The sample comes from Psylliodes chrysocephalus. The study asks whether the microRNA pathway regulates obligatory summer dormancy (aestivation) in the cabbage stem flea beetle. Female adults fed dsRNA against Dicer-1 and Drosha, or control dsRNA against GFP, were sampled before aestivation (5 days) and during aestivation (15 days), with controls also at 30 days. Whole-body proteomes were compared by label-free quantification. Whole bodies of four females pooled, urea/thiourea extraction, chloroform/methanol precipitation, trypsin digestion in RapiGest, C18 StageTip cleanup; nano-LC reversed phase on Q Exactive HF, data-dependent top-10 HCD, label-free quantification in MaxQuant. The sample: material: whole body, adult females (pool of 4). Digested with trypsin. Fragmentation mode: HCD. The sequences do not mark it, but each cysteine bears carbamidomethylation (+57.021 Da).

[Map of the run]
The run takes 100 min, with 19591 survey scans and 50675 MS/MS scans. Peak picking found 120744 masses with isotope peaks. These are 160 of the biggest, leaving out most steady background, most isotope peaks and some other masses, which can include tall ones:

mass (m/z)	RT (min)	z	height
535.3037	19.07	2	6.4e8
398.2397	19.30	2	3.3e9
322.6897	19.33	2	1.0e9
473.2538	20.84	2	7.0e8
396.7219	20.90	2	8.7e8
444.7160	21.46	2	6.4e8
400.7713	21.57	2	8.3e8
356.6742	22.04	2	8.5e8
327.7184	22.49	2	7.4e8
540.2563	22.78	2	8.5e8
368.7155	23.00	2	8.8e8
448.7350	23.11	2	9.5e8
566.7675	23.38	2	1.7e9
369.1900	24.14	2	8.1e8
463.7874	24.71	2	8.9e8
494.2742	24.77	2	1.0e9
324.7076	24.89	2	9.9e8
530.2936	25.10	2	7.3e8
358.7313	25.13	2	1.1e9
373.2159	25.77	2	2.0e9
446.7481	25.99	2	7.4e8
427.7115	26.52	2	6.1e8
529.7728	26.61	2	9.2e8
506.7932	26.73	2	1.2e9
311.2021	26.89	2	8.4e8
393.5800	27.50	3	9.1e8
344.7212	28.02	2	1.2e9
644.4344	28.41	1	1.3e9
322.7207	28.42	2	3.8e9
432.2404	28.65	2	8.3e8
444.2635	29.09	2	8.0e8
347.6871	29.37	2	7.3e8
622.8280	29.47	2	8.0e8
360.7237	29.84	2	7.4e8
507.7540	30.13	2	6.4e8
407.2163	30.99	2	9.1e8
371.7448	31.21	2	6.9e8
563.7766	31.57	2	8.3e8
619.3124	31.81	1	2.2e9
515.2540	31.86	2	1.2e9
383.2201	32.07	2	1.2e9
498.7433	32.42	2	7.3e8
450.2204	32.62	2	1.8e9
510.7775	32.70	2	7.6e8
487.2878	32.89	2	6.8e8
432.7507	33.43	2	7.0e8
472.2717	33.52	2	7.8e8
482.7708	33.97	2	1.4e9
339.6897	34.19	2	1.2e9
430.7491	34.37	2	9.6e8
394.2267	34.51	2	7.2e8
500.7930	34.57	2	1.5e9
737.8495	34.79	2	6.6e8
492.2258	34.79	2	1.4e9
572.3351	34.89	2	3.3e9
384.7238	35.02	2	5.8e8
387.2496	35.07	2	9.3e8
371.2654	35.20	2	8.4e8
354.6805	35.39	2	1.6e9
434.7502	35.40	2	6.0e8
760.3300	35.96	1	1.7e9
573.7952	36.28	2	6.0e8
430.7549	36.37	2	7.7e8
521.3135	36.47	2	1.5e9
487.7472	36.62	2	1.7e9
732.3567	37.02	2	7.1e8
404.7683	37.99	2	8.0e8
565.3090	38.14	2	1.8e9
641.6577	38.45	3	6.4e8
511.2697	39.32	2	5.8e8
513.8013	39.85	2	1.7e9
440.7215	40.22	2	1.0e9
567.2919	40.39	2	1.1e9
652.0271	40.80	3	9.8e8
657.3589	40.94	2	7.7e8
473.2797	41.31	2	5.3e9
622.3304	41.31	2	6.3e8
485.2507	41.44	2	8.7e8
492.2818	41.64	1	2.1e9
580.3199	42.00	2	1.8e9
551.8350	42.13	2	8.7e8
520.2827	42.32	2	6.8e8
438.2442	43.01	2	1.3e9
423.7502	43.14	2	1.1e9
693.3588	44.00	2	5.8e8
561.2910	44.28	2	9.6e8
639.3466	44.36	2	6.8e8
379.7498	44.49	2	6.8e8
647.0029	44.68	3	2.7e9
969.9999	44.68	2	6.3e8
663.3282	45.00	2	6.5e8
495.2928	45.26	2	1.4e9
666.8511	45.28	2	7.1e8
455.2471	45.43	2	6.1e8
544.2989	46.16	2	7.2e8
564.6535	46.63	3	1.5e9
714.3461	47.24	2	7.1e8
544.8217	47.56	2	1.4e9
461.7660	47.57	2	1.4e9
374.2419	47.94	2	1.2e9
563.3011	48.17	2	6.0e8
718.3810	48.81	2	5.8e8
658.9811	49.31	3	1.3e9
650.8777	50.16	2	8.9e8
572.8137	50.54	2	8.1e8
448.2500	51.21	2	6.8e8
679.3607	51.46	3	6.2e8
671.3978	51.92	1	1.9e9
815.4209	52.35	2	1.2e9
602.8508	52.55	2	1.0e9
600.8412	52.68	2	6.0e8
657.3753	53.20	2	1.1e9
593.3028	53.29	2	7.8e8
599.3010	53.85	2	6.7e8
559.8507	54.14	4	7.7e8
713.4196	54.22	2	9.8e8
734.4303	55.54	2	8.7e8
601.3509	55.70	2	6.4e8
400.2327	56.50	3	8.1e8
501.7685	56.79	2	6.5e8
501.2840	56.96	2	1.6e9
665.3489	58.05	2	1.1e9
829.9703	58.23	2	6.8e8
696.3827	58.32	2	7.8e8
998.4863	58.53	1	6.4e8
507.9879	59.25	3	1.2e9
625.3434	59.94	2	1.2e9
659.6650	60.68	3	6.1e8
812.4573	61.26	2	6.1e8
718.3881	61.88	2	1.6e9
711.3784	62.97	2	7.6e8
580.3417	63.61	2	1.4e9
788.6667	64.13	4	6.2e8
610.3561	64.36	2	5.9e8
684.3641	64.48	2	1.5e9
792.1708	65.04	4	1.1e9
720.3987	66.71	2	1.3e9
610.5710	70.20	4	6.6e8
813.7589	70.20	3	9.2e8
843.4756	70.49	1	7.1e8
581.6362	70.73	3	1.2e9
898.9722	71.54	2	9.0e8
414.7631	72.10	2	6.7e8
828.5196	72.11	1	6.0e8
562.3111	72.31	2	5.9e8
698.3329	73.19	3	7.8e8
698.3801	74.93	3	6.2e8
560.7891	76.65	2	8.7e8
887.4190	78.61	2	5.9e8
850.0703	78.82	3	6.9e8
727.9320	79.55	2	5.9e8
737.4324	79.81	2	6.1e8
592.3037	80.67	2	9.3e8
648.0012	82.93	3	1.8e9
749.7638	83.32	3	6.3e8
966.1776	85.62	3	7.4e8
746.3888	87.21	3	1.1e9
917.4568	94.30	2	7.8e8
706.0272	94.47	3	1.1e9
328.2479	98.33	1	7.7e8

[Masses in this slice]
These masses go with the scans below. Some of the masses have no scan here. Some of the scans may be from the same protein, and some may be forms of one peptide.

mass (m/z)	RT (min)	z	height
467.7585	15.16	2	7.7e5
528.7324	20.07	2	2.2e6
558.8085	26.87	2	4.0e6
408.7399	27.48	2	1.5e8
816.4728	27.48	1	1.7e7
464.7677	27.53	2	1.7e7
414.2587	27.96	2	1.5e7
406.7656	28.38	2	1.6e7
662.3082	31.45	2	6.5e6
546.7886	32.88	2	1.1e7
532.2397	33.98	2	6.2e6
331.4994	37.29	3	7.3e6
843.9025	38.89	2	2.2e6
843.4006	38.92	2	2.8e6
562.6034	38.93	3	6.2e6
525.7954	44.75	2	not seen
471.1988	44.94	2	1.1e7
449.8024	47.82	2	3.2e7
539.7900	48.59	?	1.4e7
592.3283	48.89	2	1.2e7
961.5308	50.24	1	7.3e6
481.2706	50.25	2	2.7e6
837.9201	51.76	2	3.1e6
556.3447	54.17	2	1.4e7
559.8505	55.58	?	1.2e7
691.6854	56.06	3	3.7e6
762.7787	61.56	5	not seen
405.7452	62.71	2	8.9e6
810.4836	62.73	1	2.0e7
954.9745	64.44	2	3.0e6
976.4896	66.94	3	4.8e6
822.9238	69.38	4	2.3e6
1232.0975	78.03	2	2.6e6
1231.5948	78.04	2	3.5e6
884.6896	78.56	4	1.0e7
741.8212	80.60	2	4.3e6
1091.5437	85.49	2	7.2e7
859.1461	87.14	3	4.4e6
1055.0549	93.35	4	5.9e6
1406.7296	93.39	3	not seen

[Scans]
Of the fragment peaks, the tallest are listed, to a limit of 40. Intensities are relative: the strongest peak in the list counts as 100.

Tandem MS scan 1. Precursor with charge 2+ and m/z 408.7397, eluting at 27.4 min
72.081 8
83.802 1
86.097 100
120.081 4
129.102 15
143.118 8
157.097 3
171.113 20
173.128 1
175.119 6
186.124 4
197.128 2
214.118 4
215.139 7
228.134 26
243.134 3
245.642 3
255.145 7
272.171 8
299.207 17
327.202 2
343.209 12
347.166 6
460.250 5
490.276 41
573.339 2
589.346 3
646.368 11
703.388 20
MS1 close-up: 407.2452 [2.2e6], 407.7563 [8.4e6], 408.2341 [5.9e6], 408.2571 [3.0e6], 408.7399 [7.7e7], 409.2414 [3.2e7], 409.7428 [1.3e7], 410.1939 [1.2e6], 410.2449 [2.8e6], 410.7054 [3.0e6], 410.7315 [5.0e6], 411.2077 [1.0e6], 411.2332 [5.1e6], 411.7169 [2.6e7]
Assigned peaks: 72.081 = imm. V, 86.097 = imm. L/I, 120.081 = imm. F, 129.102 = int(GV-CO), 143.118 = a2, 157.097 = int(GV), 171.113 = b2, 175.119 = y1, 214.118 = int(GGV), 228.134 = b3, 245.642 = y4 2+, 255.145 = y2-NH3, 272.171 = y2, 299.207 = a4, 327.202 = b4, 343.209 = y3, 490.276 = y4, 589.346 = y5, 646.368 = y6, 703.388 = y7
Top candidate: LGGVFAPR (90%)
Source protein: 40S ribosomal protein S4 (PSYICH_LOCUS8895, A0A9P0CVN0)

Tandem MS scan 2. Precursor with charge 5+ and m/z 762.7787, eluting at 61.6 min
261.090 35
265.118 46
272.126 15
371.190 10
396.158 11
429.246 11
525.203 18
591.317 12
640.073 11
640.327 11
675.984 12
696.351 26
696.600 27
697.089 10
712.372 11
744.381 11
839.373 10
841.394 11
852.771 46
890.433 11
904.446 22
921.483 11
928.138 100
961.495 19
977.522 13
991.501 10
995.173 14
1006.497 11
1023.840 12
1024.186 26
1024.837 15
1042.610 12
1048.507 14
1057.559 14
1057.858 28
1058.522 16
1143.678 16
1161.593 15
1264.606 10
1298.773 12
Assigned peaks: 265.118 = b2, 396.158 = b3, 525.203 = b4, 852.771 = y21 3+, 904.446 = y15 2+, 928.138 = y23 3+, 1023.840 = y26 3+, 1048.507 = y17 2+, 1161.593 = y19 2+
Top candidate: TYMEITSTVPEPHLICKPFADAEEIYRPMVNR with an M+2 precursor (90%)
Source protein: Xylulose kinase (PSYICH_LOCUS7459, A0A9P0CWN6)

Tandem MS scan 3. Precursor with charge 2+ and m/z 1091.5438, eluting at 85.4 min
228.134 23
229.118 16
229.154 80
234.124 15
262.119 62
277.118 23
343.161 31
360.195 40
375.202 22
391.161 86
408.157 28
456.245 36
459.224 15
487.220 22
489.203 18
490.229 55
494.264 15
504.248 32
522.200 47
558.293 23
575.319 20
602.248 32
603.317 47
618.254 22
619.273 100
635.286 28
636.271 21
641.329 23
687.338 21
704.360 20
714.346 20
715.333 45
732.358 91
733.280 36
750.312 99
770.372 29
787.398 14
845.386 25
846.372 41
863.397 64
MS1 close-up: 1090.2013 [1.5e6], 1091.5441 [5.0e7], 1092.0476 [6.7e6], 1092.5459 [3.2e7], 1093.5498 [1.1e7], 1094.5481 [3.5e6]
Assigned peaks: none made
Top candidate: no peptide assigned

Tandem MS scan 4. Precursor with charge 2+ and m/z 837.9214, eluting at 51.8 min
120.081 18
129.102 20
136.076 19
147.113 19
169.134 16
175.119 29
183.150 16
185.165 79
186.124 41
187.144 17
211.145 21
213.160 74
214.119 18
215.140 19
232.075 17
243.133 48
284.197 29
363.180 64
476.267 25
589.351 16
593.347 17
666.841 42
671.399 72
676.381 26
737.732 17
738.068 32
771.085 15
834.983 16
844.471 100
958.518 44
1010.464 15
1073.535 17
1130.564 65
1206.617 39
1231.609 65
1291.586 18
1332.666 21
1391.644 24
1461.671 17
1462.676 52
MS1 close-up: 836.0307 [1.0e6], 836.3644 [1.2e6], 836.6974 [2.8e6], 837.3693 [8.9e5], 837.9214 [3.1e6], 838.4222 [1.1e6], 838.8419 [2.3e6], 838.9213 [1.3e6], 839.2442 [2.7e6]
Assigned peaks: 175.119 = y1, 185.165 = a2, 213.160 = b2, 232.075 = int(AC), 284.197 = b3, 363.180 = y3, 476.267 = y4, 589.351 = y5, 676.381 = y6, 844.471 = y8, 958.518 = y9, 1073.535 = y10, 1130.564 = y11, 1231.609 = y12, 1391.644 = y13, 1462.676 = y14
Top candidate: VIACTGDNPASLIGMR (99%)
Source protein: Xylulose kinase (PSYICH_LOCUS7459, A0A9P0CWN6)

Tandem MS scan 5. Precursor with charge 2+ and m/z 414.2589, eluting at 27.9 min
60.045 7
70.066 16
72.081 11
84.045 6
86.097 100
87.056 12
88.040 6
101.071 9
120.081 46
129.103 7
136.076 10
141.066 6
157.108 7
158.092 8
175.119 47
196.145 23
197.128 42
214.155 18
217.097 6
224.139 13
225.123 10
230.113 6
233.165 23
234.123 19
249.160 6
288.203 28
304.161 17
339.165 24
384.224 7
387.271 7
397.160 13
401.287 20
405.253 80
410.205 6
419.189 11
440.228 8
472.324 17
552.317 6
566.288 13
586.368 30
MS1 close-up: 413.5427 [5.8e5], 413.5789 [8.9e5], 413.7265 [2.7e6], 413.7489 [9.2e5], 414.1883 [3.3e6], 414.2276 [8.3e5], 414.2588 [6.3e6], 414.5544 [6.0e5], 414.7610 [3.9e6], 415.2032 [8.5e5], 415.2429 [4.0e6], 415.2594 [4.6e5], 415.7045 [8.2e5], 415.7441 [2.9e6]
Assigned peaks: 84.045 = imm. Q-NH3, 86.097 = imm. L/I, 87.056 = imm. N, 101.071 = a1, 157.108 = y1-H2O, 158.092 = y1-NH3, 175.119 = y1, 214.155 = a2, 224.139 = b2-H2O, 225.123 = b2-NH3, 288.203 = y2, 339.165 = b3-NH3, 401.287 = y3, 405.253 = prec-H2O 2+, 410.205 = b4-NH3, 472.324 = y4, 586.368 = y5
Top candidate: QLNALLR (99%)
Source protein: Aldehyde dehydrogenase (PSYICH_LOCUS11293, A0A9P0CZM6)

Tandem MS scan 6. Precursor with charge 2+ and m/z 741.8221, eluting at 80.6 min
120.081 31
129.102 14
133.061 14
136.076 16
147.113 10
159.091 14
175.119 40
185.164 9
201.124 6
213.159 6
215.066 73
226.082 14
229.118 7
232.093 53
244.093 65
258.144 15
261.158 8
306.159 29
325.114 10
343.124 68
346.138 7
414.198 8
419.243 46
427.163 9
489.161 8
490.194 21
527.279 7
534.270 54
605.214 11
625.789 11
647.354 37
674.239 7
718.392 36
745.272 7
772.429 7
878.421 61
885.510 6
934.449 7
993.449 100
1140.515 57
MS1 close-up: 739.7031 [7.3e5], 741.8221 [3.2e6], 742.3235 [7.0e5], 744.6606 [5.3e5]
Assigned peaks: 120.081 = imm. F, 175.119 = y1, 201.124 = int(LD-CO), 215.066 = b2, 229.118 = int(LD), 244.093 = int(DQ), 306.159 = y2, 325.114 = b3-H2O, 343.124 = b3, 419.243 = y3, 490.194 = b4, 534.270 = y4, 605.214 = b5, 625.789 = y10-H2O 2+, 647.354 = y5, 718.392 = y6, 878.421 = y7, 993.449 = y8, 1140.515 = y9
Top candidate: (ac)-GDQFDCALDLMR (99%)
Source protein: F-actin-capping protein subunit beta (PSYICH_LOCUS14415, A0A9P0GHR2)

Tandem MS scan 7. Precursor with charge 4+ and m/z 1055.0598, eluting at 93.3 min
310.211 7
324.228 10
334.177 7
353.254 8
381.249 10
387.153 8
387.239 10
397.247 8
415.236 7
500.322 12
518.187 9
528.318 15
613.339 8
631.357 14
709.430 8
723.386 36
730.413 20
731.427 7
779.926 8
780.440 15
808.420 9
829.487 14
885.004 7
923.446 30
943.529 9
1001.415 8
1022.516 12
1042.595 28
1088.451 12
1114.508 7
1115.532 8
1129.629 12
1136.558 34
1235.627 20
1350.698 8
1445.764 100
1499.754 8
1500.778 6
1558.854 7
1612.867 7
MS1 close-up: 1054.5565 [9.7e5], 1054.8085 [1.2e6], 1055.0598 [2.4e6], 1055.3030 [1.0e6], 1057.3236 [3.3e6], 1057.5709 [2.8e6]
Assigned peaks: 310.211 = int(PIV), 324.228 = int(PIL), 334.177 = b3, 381.249 = int(GPIL), 387.153 = int(QEE), 397.247 = int(PTVV), 415.236 = int(IFGP), 613.339 = b6-H2O, 723.386 = y13 2+, 730.413 = b7, 779.926 = y14 2+, 808.420 = y7, 829.487 = b8, 885.004 = y16 2+, 923.446 = y8, 943.529 = b9, 1022.516 = y9, 1042.595 = b10, 1129.629 = b11, 1136.558 = y10, 1235.627 = y11, 1445.764 = y13, 1558.854 = y14, 1612.867 = b16
Top candidate: YVAPTVVVNVSPTDGIMQEEIFGPILPIVNVDNAYEAIK with an M+2 precursor (90%)
Source protein: Aldehyde dehydrogenase (PSYICH_LOCUS11293, A0A9P0CZM6)

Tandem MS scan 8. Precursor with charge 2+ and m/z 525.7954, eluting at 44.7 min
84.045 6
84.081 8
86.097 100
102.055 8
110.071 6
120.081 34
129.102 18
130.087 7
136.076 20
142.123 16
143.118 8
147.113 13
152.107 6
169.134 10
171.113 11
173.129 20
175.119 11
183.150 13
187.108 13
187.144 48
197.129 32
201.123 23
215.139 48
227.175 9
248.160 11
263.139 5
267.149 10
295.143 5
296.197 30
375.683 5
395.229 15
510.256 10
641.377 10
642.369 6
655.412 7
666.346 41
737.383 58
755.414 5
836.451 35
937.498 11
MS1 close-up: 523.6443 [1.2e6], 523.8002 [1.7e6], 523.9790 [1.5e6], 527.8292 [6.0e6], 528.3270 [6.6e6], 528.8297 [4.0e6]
Assigned peaks: 84.081 = imm. K-NH3, 86.097 = imm. L/I, 120.081 = imm. F, 129.102 = y1-H2O, 130.087 = y1-NH3, 143.118 = int(VA-CO), 147.113 = y1, 171.113 = int(VA), 173.129 = int(TV-CO), 187.144 = a2, 197.129 = b2-H2O, 201.123 = int(TV), 215.139 = b2, 248.160 = y2, 296.197 = b3-H2O, 395.229 = y3, 510.256 = y4, 666.346 = y6, 737.383 = y7, 836.451 = y8, 937.498 = y9
Top candidate: LTVAGVDFTK (99%)
Source protein: Xylulose kinase (PSYICH_LOCUS7459, A0A9P0CWN6)

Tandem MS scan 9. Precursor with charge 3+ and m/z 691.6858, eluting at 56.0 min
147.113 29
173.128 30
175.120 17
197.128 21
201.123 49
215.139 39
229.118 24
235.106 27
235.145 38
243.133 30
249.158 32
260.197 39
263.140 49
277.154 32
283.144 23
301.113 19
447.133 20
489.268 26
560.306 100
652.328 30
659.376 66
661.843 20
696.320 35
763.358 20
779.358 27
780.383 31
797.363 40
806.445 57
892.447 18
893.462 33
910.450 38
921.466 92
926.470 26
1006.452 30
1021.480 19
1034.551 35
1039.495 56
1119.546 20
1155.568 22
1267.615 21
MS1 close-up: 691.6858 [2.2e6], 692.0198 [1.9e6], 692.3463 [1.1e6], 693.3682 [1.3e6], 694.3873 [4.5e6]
Assigned peaks: 147.113 = y1, 197.128 = int(TL-H2O), 201.123 = int(ID-CO), 215.139 = int(TL), 229.118 = int(ID), 243.133 = int(LE), 260.197 = y2, 301.113 = int(AND), 489.268 = y4, 560.306 = y5, 659.376 = y6, 696.320 = b6, 779.358 = b7-H2O, 797.363 = b7, 806.445 = y7, 892.447 = b8-H2O, 910.450 = b8, 921.466 = y8, 1021.480 = b9-H2O, 1034.551 = y9, 1039.495 = b9, 1267.615 = b11
Top candidate: SKTESYTLEIDFVANDIK (99%)
Source protein: Aldehyde dehydrogenase (PSYICH_LOCUS11293, A0A9P0CZM6)

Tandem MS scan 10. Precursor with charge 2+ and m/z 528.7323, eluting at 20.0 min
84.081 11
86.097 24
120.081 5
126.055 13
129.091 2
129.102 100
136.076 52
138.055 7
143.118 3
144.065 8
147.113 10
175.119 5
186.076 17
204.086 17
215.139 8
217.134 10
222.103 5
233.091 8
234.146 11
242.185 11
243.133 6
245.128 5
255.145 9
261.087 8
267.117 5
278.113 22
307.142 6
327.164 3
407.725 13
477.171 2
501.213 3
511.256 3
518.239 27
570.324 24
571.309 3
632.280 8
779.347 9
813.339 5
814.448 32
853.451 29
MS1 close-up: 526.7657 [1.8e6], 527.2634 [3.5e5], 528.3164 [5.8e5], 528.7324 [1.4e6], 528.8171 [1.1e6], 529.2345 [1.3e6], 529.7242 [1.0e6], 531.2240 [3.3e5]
Assigned peaks: 84.081 = imm. K-NH3, 120.081 = imm. F, 129.102 = y1-H2O, 136.076 = imm. Y, 147.113 = y1, 261.087 = b2-NH3, 278.113 = b2, 307.142 = y2, 501.213 = y4-NH3, 518.239 = y4, 632.280 = y5, 779.347 = y6
Top candidate: YNFNPNCK (99%)
Source protein: Xylulose kinase (PSYICH_LOCUS7459, A0A9P0CWN6)

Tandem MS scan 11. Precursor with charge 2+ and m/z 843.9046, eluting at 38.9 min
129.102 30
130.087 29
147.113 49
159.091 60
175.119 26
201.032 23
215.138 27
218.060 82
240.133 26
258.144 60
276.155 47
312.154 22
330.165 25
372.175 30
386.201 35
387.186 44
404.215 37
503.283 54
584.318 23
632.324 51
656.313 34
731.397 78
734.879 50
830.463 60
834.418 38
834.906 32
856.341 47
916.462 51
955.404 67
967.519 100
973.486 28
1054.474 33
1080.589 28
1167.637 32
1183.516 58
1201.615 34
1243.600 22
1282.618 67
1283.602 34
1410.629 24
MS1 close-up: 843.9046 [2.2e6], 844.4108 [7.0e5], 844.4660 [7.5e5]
Assigned peaks: 129.102 = y1-H2O, 130.087 = y1-NH3, 147.113 = y1, 159.091 = imm. W, 218.060 = b2, 258.144 = y2-H2O, 276.155 = y2, 386.201 = y3-H2O, 387.186 = y3-NH3, 404.215 = y3, 503.283 = y4, 584.318 = y10 2+, 632.324 = y5, 731.397 = y6, 734.879 = y12 2+, 830.463 = y7, 856.341 = b7, 955.404 = b8, 967.519 = y8, 1054.474 = b9, 1080.589 = y9, 1167.637 = y10, 1183.516 = b10, 1410.629 = b12
Top candidate: GCWDSLHVVEVQEK with an M+1 precursor (99%)
Source protein: F-actin-capping protein subunit beta (PSYICH_LOCUS14415, A0A9P0GHR2)

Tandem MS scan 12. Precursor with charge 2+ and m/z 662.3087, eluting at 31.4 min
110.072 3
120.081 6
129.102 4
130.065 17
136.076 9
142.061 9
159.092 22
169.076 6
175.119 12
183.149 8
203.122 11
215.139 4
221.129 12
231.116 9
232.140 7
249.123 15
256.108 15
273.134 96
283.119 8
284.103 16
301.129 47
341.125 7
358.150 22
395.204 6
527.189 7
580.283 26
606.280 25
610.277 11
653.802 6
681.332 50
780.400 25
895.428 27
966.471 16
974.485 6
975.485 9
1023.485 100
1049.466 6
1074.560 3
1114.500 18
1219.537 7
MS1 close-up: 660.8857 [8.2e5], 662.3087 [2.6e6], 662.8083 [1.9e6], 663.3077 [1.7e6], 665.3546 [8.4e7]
Assigned peaks: 136.076 = imm. Y, 159.092 = imm. W, 175.119 = y1, 232.140 = y2, 273.134 = a2, 283.119 = b2-H2O, 284.103 = b2-NH3, 301.129 = b2, 341.125 = b3-NH3, 358.150 = b3, 395.204 = y3, 527.189 = b5-NH3, 580.283 = y5, 681.332 = y6, 780.400 = y7, 895.428 = y8, 966.471 = y9, 1023.485 = y10
Top candidate: NWGADVTGQYGR (99%)
Source protein: Attacin C-terminal domain-containing protein (PSYICH_LOCUS11729, A0A9P0D3V8)

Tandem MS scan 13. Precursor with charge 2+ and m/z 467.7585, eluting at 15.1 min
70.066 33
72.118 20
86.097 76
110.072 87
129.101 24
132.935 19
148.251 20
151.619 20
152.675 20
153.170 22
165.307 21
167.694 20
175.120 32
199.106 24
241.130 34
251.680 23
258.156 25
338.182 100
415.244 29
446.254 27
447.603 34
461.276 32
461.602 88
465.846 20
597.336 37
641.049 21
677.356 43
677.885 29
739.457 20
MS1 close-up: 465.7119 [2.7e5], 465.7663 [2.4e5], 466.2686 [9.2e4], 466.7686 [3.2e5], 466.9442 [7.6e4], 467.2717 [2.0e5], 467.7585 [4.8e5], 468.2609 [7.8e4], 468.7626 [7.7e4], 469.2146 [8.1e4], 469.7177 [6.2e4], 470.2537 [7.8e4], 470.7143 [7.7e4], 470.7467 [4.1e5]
Assigned peaks: 70.066 = imm. P, 86.097 = imm. L/I, 175.120 = y1, 241.130 = b2-NH3, 258.156 = b2, 338.182 = y2, 597.336 = b5, 677.356 = y5
Top candidate: TRPIEYR (40%)
Source protein: Aldehyde dehydrogenase (PSYICH_LOCUS11293, A0A9P0CZM6), if the peptide is right

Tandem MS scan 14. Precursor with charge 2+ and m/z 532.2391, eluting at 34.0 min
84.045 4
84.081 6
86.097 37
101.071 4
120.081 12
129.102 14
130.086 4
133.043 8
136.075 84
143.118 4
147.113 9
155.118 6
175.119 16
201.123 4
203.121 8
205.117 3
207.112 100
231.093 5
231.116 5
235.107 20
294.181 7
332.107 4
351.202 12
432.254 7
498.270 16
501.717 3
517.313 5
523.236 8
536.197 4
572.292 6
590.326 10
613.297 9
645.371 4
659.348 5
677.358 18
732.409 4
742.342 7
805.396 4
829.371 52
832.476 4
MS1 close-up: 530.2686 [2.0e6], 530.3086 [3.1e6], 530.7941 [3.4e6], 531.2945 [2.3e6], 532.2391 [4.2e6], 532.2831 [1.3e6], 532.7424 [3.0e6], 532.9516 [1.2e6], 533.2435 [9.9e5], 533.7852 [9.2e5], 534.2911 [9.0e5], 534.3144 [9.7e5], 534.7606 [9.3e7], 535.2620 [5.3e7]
Assigned peaks: 84.045 = imm. E-H2O, 84.081 = imm. K-NH3, 120.081 = imm. F, 129.102 = y1-H2O, 130.086 = y1-NH3, 136.075 = imm. Y, 147.113 = y1, 207.112 = a2, 235.107 = b2, 294.181 = y2, 332.107 = int(SED), 351.202 = y3, 498.270 = y4, 523.236 = prec-H2O 2+, 613.297 = y5, 742.342 = y6, 829.371 = y7
Top candidate: AYSEDFGFK (99%)
Source protein: Xylulose kinase (PSYICH_LOCUS7459, A0A9P0CWN6)

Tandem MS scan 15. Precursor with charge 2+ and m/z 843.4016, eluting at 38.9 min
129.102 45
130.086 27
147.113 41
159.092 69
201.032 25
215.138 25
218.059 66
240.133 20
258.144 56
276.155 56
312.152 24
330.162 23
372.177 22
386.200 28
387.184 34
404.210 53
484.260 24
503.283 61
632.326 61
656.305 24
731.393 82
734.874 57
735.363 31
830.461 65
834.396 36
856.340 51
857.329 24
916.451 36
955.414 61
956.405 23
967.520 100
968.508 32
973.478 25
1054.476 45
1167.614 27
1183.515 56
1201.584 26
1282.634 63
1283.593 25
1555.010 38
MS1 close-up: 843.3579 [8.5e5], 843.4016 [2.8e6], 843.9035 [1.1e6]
Assigned peaks: 129.102 = y1-H2O, 130.086 = y1-NH3, 147.113 = y1, 159.092 = imm. W, 218.059 = b2, 258.144 = y2-H2O, 276.155 = y2, 386.200 = y3-H2O, 387.184 = y3-NH3, 404.210 = y3, 484.260 = y8 2+, 503.283 = y4, 632.326 = y5, 731.393 = y6, 734.874 = y12 2+, 830.461 = y7, 834.396 = prec-H2O 2+, 856.340 = b7, 955.414 = b8, 967.520 = y8, 1054.476 = b9, 1183.515 = b10
Top candidate: GCWDSLHVVEVQEK (99%)
Source protein: F-actin-capping protein subunit beta (PSYICH_LOCUS14415, A0A9P0GHR2)

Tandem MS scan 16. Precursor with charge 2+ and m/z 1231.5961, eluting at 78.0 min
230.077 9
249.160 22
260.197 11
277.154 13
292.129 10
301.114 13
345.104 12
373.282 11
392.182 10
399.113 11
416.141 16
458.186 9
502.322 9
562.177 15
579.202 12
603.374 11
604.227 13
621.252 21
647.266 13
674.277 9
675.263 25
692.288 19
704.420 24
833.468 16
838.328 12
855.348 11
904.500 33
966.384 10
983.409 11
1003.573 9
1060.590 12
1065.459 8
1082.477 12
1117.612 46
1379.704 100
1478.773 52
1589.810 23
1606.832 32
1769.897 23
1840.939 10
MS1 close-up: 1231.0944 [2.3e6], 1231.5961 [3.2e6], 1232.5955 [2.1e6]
Assigned peaks: 230.077 = int(DN), 249.160 = a2, 260.197 = y2, 277.154 = b2, 292.129 = int(YQ), 301.114 = int(NDA), 345.104 = int(DND), 373.282 = y3, 392.182 = b3, 416.141 = int(DNDA), 458.186 = int(LDND), 502.322 = y4, 603.374 = y5, 604.227 = b5-NH3, 621.252 = b5, 674.277 = b6-H2O, 675.263 = b6-NH3, 692.288 = b6, 704.420 = y6, 833.468 = y7, 838.328 = b7-NH3, 855.348 = b7, 904.500 = y8, 966.384 = b8-NH3, 983.409 = b8, 1003.573 = y9, 1060.590 = y10, 1065.459 = b9-NH3, 1082.477 = b9, 1117.612 = y11, 1379.704 = y13, 1478.773 = y14, 1589.810 = y15-NH3, 1606.832 = y15, 1769.897 = y16, 1840.939 = y17
Top candidate: YLDNDAYQVFDGGVAETTELLK with an M+1 precursor (99%)
Source protein: Aldehyde dehydrogenase (PSYICH_LOCUS11293, A0A9P0CZM6)

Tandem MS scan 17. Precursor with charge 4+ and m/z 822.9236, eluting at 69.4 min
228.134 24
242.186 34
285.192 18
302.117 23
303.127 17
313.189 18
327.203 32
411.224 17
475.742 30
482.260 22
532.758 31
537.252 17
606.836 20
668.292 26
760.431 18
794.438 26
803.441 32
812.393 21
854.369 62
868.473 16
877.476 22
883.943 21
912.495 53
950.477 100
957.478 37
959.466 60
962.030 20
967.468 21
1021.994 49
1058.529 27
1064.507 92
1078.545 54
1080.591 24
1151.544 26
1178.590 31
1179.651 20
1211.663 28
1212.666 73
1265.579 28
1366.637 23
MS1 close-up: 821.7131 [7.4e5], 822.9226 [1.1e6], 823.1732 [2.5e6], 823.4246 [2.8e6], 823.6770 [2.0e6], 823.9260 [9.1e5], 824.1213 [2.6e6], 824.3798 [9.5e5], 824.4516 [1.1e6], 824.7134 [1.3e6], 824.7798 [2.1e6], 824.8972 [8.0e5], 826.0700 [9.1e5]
Assigned peaks: 242.186 = b2, 313.189 = int(QLA), 532.758 = y9 2+, 537.252 = y5, 668.292 = y6, 794.438 = b14-H2O 2+, 803.441 = b14 2+, 854.369 = y7, 912.495 = b16 2+, 962.030 = b17 2+, 1064.507 = y9, 1151.544 = y10, 1265.579 = y11, 1366.637 = y12
Top candidate: LKPDVFLHQQLAQSFAVTNSPIWMDSSTK (90%)
Source protein: Xylulose kinase (PSYICH_LOCUS7459, A0A9P0CWN6)

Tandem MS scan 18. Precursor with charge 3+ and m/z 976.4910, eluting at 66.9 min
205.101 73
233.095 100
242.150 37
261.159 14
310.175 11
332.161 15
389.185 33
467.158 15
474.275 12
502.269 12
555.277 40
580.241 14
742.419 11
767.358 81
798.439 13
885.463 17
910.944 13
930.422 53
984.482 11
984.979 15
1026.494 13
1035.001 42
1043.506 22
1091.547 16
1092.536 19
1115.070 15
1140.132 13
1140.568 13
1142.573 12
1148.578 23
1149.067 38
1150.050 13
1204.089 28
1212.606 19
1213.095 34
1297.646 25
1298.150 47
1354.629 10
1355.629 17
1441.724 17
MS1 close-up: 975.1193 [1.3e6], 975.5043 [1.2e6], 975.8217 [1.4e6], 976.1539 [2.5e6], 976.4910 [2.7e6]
Assigned peaks: 205.101 = a2, 233.095 = b2, 242.150 = int(IQ), 310.175 = y2, 332.161 = b3, 389.185 = b4, 474.275 = a5, 502.269 = b5, 555.277 = y5, 767.358 = y7, 910.944 = y17 2+, 930.422 = y8, 984.482 = y18 2+, 984.979 = y18 2+ isotope, 1035.001 = y19 2+, 1043.506 = y9, 1091.547 = y20 2+, 1142.573 = y10, 1204.089 = y22-NH3 2+, 1212.606 = y22 2+, 1297.646 = y24 2+, 1298.150 = y24 2+ isotope, 1441.724 = y13
Top candidate: TMVGIQNITFAGNHGLEVIYPDGSTYK with an M+2 precursor (95%)
Source protein: Trehalose 6-phosphate phosphatase (PSYICH_LOCUS522, A0A9P0G3K2)

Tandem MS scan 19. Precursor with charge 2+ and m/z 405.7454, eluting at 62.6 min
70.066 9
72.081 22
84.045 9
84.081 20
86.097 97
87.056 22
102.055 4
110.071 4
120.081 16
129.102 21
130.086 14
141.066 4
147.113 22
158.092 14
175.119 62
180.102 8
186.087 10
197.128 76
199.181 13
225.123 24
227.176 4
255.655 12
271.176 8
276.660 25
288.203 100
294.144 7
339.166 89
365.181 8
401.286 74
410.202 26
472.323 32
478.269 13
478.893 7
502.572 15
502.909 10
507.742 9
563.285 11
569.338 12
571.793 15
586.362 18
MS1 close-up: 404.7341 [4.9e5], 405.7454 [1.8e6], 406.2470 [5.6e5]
Against scan 5, the neutral mass is about 17.03 Da lighter. Shared peaks include scan 5's y1, y2, y3, y4 and y5.
Assigned peaks: 84.045 = a1, 86.097 = imm. L/I, 87.056 = imm. N, 158.092 = y1-NH3, 175.119 = y1, 186.087 = int(NA), 197.128 = a2, 199.181 = int(LL-CO), 225.123 = b2, 227.176 = int(LL), 271.176 = y2-NH3, 288.203 = y2, 339.166 = b3, 401.286 = y3, 410.202 = b4, 472.323 = y4, 569.338 = y5-NH3, 586.362 = y5
Top candidate: (pyro)-QLNALLR (99%)
Source protein: Aldehyde dehydrogenase (PSYICH_LOCUS11293, A0A9P0CZM6)

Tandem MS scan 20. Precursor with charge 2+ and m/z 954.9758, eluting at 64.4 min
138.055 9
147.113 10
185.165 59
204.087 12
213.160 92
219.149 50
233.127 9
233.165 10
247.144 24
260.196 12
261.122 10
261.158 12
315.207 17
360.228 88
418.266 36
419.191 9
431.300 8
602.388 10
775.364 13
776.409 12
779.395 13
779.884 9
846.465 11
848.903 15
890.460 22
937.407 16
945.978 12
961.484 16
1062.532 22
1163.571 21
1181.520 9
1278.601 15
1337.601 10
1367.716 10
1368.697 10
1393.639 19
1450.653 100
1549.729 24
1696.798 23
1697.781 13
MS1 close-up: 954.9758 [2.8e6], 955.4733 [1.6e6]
Assigned peaks: 147.113 = y1, 185.165 = a2, 213.160 = b2, 219.149 = int(FV-CO), 233.165 = int(IF-CO), 247.144 = int(FV), 260.196 = y2, 261.158 = int(IF), 360.228 = b3, 418.266 = y4, 419.191 = int(FVGD), 602.388 = y6, 775.364 = y15 2+, 846.465 = y8, 848.903 = y16 2+, 945.978 = prec-H2O 2+, 961.484 = y9, 1062.532 = y10, 1163.571 = y11, 1278.601 = y12, 1393.639 = y13, 1450.653 = y14, 1549.729 = y15, 1696.798 = y16
Top candidate: VIFVGDDTTDEDAISALK (99%)
Source protein: Trehalose 6-phosphate phosphatase (PSYICH_LOCUS522, A0A9P0G3K2)

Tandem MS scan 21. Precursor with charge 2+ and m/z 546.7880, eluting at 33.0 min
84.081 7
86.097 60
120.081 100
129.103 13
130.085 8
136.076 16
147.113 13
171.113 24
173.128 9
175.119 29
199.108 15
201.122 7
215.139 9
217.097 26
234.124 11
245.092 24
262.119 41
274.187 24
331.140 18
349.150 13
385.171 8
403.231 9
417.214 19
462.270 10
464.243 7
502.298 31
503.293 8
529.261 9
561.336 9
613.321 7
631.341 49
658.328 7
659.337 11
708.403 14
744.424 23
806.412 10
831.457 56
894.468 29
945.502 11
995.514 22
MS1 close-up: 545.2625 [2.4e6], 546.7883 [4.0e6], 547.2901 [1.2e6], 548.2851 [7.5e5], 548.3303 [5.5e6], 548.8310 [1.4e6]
Assigned peaks: 86.097 = imm. L/I, 120.081 = imm. F, 173.128 = int(SL-CO), 175.119 = y1, 201.122 = int(SL), 234.124 = a2, 245.092 = b2-NH3, 262.119 = b2, 274.187 = y2, 331.140 = b3-H2O, 349.150 = b3, 403.231 = y3, 502.298 = y4, 631.341 = y5, 744.424 = y6, 831.457 = y7, 945.502 = y8
Top candidate: FNSLEVEVR (99%)
Source protein: Xylulose kinase (PSYICH_LOCUS7459, A0A9P0CWN6)

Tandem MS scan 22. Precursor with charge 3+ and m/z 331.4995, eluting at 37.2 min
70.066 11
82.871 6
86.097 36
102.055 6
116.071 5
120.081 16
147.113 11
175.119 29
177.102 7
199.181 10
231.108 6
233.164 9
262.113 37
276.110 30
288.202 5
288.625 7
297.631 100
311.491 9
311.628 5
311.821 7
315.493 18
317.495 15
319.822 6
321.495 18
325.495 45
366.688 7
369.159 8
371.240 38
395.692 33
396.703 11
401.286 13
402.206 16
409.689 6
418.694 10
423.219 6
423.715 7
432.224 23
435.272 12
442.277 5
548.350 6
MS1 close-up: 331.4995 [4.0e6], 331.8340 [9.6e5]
Assigned peaks: none made
Top candidate: none found

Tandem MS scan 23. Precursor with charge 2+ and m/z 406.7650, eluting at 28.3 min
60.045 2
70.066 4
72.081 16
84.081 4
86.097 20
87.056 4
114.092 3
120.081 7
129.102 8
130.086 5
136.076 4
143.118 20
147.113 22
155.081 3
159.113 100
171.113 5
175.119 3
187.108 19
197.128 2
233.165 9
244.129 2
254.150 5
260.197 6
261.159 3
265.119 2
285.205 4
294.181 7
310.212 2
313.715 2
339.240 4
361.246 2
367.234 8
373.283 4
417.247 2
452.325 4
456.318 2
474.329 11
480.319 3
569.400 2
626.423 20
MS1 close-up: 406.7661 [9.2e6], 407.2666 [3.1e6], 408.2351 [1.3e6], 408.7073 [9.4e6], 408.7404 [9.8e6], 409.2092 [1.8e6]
Assigned peaks: 60.045 = a1, 70.066 = imm. P, 72.081 = imm. V, 84.081 = imm. K-NH3, 86.097 = imm. L/I, 129.102 = y1-H2O, 130.086 = y1-NH3, 147.113 = y1, 155.081 = int(GP), 159.113 = a2, 187.108 = b2, 197.128 = int(PV), 244.129 = b3, 254.150 = int(VGP), 260.197 = y2, 285.205 = y5 2+, 310.212 = int(PVL), 313.715 = y6 2+, 367.234 = int(GPVL), 373.283 = y3, 569.400 = y5, 626.423 = y6
Top candidate: SVGPVLIK (99%)
Source protein: Probable prefoldin subunit 6 (PSYICH_LOCUS15344, A0A9P0DAK9)

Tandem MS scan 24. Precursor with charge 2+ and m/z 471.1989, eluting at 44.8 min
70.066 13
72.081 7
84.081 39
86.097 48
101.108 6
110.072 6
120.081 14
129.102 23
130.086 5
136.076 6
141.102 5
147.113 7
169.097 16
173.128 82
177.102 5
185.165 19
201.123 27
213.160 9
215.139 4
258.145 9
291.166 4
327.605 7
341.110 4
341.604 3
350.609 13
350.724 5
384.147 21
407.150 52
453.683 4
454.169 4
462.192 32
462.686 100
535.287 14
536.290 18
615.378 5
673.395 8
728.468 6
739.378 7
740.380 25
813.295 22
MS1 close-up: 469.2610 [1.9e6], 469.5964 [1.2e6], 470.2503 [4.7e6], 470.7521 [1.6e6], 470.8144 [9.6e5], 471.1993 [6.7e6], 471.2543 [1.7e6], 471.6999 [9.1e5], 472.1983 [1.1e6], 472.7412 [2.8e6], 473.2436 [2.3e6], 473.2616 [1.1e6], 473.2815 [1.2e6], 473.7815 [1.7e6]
Assigned peaks: none made
Top candidate: no confident match

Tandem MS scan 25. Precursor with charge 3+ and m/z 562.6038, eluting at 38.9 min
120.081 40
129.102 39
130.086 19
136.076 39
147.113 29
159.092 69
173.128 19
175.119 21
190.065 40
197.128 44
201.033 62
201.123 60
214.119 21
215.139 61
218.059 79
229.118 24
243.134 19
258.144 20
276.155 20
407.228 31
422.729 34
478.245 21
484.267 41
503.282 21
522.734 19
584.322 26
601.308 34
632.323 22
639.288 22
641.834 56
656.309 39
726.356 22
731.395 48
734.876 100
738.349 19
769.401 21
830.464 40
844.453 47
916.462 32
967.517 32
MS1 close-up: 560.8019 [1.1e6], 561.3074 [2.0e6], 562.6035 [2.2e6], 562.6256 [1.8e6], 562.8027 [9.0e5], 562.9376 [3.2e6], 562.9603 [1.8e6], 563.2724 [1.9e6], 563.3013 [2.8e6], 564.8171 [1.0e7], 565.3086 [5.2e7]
The same neutral mass as scan 15, at another charge and at about the same time. Recurring here: scan 15's y2, y4, y5, y6, y7, y8, y8 2+ and y12 2+.
Assigned peaks: 129.102 = y1-H2O, 130.086 = y1-NH3, 147.113 = y1, 159.092 = imm. W, 173.128 = int(SL-CO), 190.065 = a2, 201.123 = int(SL), 218.059 = b2, 229.118 = int(VE), 258.144 = y2-H2O, 276.155 = y2, 484.267 = y8 2+, 503.282 = y4, 584.322 = y10 2+, 632.323 = y5, 641.834 = y11 2+, 726.356 = y12-NH3 2+, 731.395 = y6, 734.876 = y12 2+, 830.464 = y7, 967.517 = y8
Top candidate: GCWDSLHVVEVQEK (99%)
Source protein: F-actin-capping protein subunit beta (PSYICH_LOCUS14415, A0A9P0GHR2)

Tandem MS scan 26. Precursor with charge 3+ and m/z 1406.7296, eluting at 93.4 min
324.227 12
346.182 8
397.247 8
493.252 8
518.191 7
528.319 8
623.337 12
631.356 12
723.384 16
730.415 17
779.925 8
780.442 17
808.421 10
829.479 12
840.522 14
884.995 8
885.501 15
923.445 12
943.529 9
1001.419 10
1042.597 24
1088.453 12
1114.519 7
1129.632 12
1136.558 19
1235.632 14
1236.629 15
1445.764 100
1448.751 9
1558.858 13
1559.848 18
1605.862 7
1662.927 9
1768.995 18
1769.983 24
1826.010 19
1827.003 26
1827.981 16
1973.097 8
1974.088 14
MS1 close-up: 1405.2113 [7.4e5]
Assigned peaks: 324.227 = int(PIL), 397.247 = int(PTVV), 623.337 = y5, 631.356 = b6, 723.384 = y13 2+, 730.415 = b7, 779.925 = y14 2+, 808.421 = y7, 829.479 = b8, 884.995 = y16 2+, 885.501 = y16 2+ isotope, 923.445 = y8, 943.529 = b9, 1042.597 = b10, 1129.632 = b11, 1136.558 = y10, 1235.632 = y11, 1236.629 = y11 isotope, 1445.764 = y13, 1558.858 = y14, 1559.848 = y14 isotope, 1768.995 = y16, 1769.983 = y16 isotope, 1826.010 = y17, 1827.003 = y17 isotope, 1973.097 = y18, 1974.088 = y18 isotope
Top candidate: YVAPTVVVNVSPTDGIMQ(deam)EEIFGPILPIVNVDNAYEAIK with an M+2 precursor (50%); alternatively YVAPTVVVNVSPTDGIMQEEIFGPILPIVNVDNAYEAIK with an M+3 precursor (40%)
The 1 Da shift has two readings: isotope or deamidation.
Source protein: Aldehyde dehydrogenase (PSYICH_LOCUS11293, A0A9P0CZM6)

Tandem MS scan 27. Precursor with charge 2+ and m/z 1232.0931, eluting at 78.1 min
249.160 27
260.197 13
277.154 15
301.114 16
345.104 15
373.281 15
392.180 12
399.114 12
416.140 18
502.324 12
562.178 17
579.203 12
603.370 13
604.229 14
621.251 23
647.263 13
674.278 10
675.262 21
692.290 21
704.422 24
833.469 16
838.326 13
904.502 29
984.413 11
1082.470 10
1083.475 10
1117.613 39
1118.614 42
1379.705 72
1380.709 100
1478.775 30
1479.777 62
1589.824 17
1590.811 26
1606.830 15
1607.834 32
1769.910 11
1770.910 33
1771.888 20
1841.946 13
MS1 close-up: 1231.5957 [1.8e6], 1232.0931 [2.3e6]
Assigned peaks: 249.160 = a2, 260.197 = y2, 277.154 = b2, 301.114 = int(NDA), 345.104 = int(DND), 373.281 = y3, 392.180 = b3, 416.140 = int(DNDA), 502.324 = y4, 603.370 = y5, 604.229 = b5-NH3, 621.251 = b5, 674.278 = b6-H2O, 675.262 = b6-NH3, 692.290 = b6, 704.422 = y6, 833.469 = y7, 838.326 = b7-NH3, 904.502 = y8, 1082.470 = b9, 1083.475 = b9 isotope, 1117.613 = y11, 1118.614 = y11 isotope, 1379.705 = y13, 1380.709 = y13 isotope, 1478.775 = y14, 1479.777 = y14 isotope, 1589.824 = y15-NH3, 1606.830 = y15, 1607.834 = y15 isotope, 1769.910 = y16, 1770.910 = y16 isotope
Top candidate: YLDNDAYQVFDGGVAETTELLK with an M+2 precursor (99%)
Source protein: Aldehyde dehydrogenase (PSYICH_LOCUS11293, A0A9P0CZM6)

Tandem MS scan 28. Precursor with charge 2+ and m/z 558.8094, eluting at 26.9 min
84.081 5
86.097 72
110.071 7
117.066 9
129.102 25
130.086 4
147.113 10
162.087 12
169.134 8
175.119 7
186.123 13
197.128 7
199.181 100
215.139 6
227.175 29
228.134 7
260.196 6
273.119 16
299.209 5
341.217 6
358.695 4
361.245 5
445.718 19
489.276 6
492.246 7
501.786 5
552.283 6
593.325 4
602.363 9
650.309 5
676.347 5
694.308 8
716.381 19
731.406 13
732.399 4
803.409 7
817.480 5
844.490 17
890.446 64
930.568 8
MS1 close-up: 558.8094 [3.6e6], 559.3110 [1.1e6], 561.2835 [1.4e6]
Assigned peaks: 84.081 = imm. K-NH3, 86.097 = imm. L/I, 129.102 = y1-H2O, 130.086 = y1-NH3, 147.113 = y1, 197.128 = int(TL-H2O), 199.181 = a2, 215.139 = int(TL), 227.175 = b2, 260.196 = y2, 358.695 = y6 2+, 361.245 = y3, 716.381 = y6, 803.409 = y7, 890.446 = y8
Top candidate: LISSPEETLK (99%)
Source protein: Trehalose 6-phosphate phosphatase (PSYICH_LOCUS522, A0A9P0G3K2)

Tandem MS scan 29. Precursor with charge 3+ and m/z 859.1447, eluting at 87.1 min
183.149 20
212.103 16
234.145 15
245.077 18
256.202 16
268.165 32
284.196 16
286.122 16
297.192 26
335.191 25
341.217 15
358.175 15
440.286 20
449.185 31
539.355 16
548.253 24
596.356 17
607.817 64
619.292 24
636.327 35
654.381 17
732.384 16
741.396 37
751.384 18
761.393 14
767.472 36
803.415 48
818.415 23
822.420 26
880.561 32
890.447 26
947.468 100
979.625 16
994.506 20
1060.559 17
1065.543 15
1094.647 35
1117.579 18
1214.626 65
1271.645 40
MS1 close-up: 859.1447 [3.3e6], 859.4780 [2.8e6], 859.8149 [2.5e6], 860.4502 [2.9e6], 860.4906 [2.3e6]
Assigned peaks: none made
Top candidate: unassigned

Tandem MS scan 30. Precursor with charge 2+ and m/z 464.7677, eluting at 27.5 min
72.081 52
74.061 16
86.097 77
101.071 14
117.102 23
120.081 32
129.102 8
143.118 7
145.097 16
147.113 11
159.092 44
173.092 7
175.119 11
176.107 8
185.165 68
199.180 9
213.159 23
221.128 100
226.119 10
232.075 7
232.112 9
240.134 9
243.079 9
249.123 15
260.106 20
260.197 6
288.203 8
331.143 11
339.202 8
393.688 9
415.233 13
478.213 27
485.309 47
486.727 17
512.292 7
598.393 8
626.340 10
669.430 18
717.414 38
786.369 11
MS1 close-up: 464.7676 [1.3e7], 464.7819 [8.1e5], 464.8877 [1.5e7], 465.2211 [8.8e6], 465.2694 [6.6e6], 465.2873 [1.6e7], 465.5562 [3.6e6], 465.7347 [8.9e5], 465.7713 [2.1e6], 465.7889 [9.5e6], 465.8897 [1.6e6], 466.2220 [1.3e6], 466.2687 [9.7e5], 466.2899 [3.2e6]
Assigned peaks: 72.081 = imm. V, 86.097 = imm. L/I, 101.071 = imm. Q, 129.102 = y1-H2O, 147.113 = y1, 232.112 = a2, 260.106 = b2, 260.197 = y2, 331.143 = b3, 339.202 = int(LPQ), 415.233 = y7 2+, 485.309 = y4, 598.393 = y5, 669.430 = y6
Top candidate: VCALPQIK (99%)
Source protein: glutathione transferase (PSYICH_LOCUS2225, A0A9P0CL09)

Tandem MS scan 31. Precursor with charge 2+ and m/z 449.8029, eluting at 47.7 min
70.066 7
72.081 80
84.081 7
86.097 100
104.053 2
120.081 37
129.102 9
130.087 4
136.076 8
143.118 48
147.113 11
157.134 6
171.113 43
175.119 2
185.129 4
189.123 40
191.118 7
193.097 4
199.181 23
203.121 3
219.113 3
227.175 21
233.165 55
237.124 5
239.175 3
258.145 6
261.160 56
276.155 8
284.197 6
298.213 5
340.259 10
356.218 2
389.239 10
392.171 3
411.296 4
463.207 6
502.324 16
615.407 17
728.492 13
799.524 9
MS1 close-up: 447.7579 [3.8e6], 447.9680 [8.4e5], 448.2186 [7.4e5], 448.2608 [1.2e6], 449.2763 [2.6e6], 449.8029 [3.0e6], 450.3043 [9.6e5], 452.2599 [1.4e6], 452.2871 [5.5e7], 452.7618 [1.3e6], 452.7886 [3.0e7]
Assigned peaks: 72.081 = imm. V, 84.081 = imm. K-NH3, 86.097 = imm. L/I, 129.102 = y1-H2O, 130.087 = y1-NH3, 143.118 = a2, 147.113 = y1, 157.134 = int(AI-CO), 171.113 = b2, 185.129 = int(AI), 199.181 = int(IL-CO), 227.175 = int(IL), 258.145 = y2-H2O, 276.155 = y2, 284.197 = b3, 298.213 = int(AIL), 340.259 = int(ILL), 356.218 = int(LLE), 389.239 = y3, 411.296 = int(AILL), 502.324 = y4, 615.407 = y5, 728.492 = y6, 799.524 = y7
Top candidate: VAILLLEK (99%)
Source protein: Trehalose 6-phosphate phosphatase (PSYICH_LOCUS522, A0A9P0G3K2)

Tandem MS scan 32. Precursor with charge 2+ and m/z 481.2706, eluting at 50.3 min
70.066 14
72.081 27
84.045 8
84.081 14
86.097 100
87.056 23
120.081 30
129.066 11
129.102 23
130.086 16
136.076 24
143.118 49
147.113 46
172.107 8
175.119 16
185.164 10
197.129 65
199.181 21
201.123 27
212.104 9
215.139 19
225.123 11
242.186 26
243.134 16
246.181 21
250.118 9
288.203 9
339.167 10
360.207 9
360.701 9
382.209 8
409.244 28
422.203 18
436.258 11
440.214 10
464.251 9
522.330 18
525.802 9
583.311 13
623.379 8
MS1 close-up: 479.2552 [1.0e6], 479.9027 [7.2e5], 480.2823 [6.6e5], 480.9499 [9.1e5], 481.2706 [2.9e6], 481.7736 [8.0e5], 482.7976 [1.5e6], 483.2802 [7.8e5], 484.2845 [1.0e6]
Assigned peaks: 72.081 = imm. V, 84.045 = a1, 84.081 = imm. K-NH3, 86.097 = imm. L/I, 87.056 = imm. N, 129.102 = y1-H2O, 130.086 = y1-NH3, 136.076 = imm. Y, 147.113 = y1, 197.129 = a2, 215.139 = int(TL), 225.123 = b2, 246.181 = y2, 339.167 = b3, 360.207 = y6-H2O 2+, 360.701 = y6-NH3 2+, 409.244 = y3, 422.203 = b4-H2O, 440.214 = b4, 522.330 = y4, 623.379 = y5
Top candidate: (pyro)-QINTLYVK (99%)
Source protein: ATP-dependent Clp protease proteolytic subunit (PSYICH_LOCUS4541, A0A9P0GB64)

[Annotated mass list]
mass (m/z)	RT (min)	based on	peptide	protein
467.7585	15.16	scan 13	TRPIEYR (only a guess)	Aldehyde dehydrogenase (A0A9P0CZM6), if the peptide is right
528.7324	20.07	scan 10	YNFNPNCK	Xylulose kinase (A0A9P0CWN6)
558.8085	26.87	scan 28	LISSPEETLK	Trehalose 6-phosphate phosphatase (A0A9P0G3K2)
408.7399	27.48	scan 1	LGGVFAPR	40S ribosomal protein S4 (A0A9P0CVN0)
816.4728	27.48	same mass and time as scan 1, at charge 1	LGGVFAPR	40S ribosomal protein S4 (A0A9P0CVN0)
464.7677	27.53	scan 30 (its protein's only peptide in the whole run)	VCALPQIK	glutathione transferase (A0A9P0CL09) (rests on one peptide)
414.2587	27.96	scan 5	QLNALLR	Aldehyde dehydrogenase (A0A9P0CZM6)
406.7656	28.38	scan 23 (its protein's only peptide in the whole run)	SVGPVLIK	Probable prefoldin subunit 6 (A0A9P0DAK9) (rests on one peptide)
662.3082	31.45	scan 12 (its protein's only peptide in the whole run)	NWGADVTGQYGR	Attacin C-terminal domain-containing protein (A0A9P0D3V8) (rests on one peptide)
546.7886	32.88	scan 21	FNSLEVEVR	Xylulose kinase (A0A9P0CWN6)
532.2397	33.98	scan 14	AYSEDFGFK	Xylulose kinase (A0A9P0CWN6)
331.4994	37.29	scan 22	unknown	-
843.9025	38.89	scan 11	GCWDSLHVVEVQEK with an M+1 precursor	F-actin-capping protein subunit beta (A0A9P0GHR2)
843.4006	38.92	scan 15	GCWDSLHVVEVQEK	F-actin-capping protein subunit beta (A0A9P0GHR2)
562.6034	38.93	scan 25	GCWDSLHVVEVQEK	F-actin-capping protein subunit beta (A0A9P0GHR2)
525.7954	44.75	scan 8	LTVAGVDFTK	Xylulose kinase (A0A9P0CWN6)
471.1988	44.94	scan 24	unknown	-
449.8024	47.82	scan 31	VAILLLEK	Trehalose 6-phosphate phosphatase (A0A9P0G3K2)
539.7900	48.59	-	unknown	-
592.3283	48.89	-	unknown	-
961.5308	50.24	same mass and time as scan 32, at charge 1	(pyro)-QINTLYVK	ATP-dependent Clp protease proteolytic subunit (A0A9P0GB64)
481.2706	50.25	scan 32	(pyro)-QINTLYVK	ATP-dependent Clp protease proteolytic subunit (A0A9P0GB64)
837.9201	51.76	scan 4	VIACTGDNPASLIGMR	Xylulose kinase (A0A9P0CWN6)
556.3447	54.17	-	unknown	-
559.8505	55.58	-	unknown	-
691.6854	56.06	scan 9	SKTESYTLEIDFVANDIK	Aldehyde dehydrogenase (A0A9P0CZM6)
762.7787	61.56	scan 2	TYMEITSTVPEPHLICKPFADAEEIYRPMVNR with an M+2 precursor	Xylulose kinase (A0A9P0CWN6)
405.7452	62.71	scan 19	(pyro)-QLNALLR	Aldehyde dehydrogenase (A0A9P0CZM6)
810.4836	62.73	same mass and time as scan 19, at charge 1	(pyro)-QLNALLR	Aldehyde dehydrogenase (A0A9P0CZM6)
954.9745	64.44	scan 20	VIFVGDDTTDEDAISALK	Trehalose 6-phosphate phosphatase (A0A9P0G3K2)
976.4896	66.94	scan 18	TMVGIQNITFAGNHGLEVIYPDGSTYK with an M+2 precursor	Trehalose 6-phosphate phosphatase (A0A9P0G3K2)
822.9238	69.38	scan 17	LKPDVFLHQQLAQSFAVTNSPIWMDSSTK	Xylulose kinase (A0A9P0CWN6)
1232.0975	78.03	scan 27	YLDNDAYQVFDGGVAETTELLK with an M+2 precursor	Aldehyde dehydrogenase (A0A9P0CZM6)
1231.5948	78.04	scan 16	YLDNDAYQVFDGGVAETTELLK with an M+1 precursor	Aldehyde dehydrogenase (A0A9P0CZM6)
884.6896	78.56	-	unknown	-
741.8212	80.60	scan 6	(ac)-GDQFDCALDLMR	F-actin-capping protein subunit beta (A0A9P0GHR2)
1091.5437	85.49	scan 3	unknown	-
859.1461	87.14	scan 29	unknown	-
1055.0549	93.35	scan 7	YVAPTVVVNVSPTDGIMQEEIFGPILPIVNVDNAYEAIK with an M+2 precursor	Aldehyde dehydrogenase (A0A9P0CZM6)
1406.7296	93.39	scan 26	YVAPTVVVNVSPTDGIMQ(deam)EEIFGPILPIVNVDNAYEAIK with an M+2 precursor (uncertain)	Aldehyde dehydrogenase (A0A9P0CZM6)

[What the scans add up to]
- Scans 2, 4, 8, 10, 14, 17 and 21: 7 peptides of Xylulose kinase (PSYICH_LOCUS7459, A0A9P0CWN6). These scans cover residues 84-93, 120-148, 271-294, 406-414, 426-434 and 492-523 of its 534 residues.
- Scans 5, 7, 9, 16, 19, 26 and 27: 4 peptides of Aldehyde dehydrogenase (PSYICH_LOCUS11293, A0A9P0CZM6). These scans cover residues 31-37, 57-74, 159-180 and 317-355 of its 494 residues. Scan 13 may belong here too.
- Scans 6, 11, 15 and 25: 2 peptides of F-actin-capping protein subunit beta (PSYICH_LOCUS14415, A0A9P0GHR2). These scans cover residues 2-13 and 145-158 of its 274 residues.
- Scans 18, 20, 28 and 31: 4 peptides of Trehalose 6-phosphate phosphatase (PSYICH_LOCUS522, A0A9P0G3K2). These scans cover residues 80-106, 192-199, 211-228 and 249-258 of its 269 residues.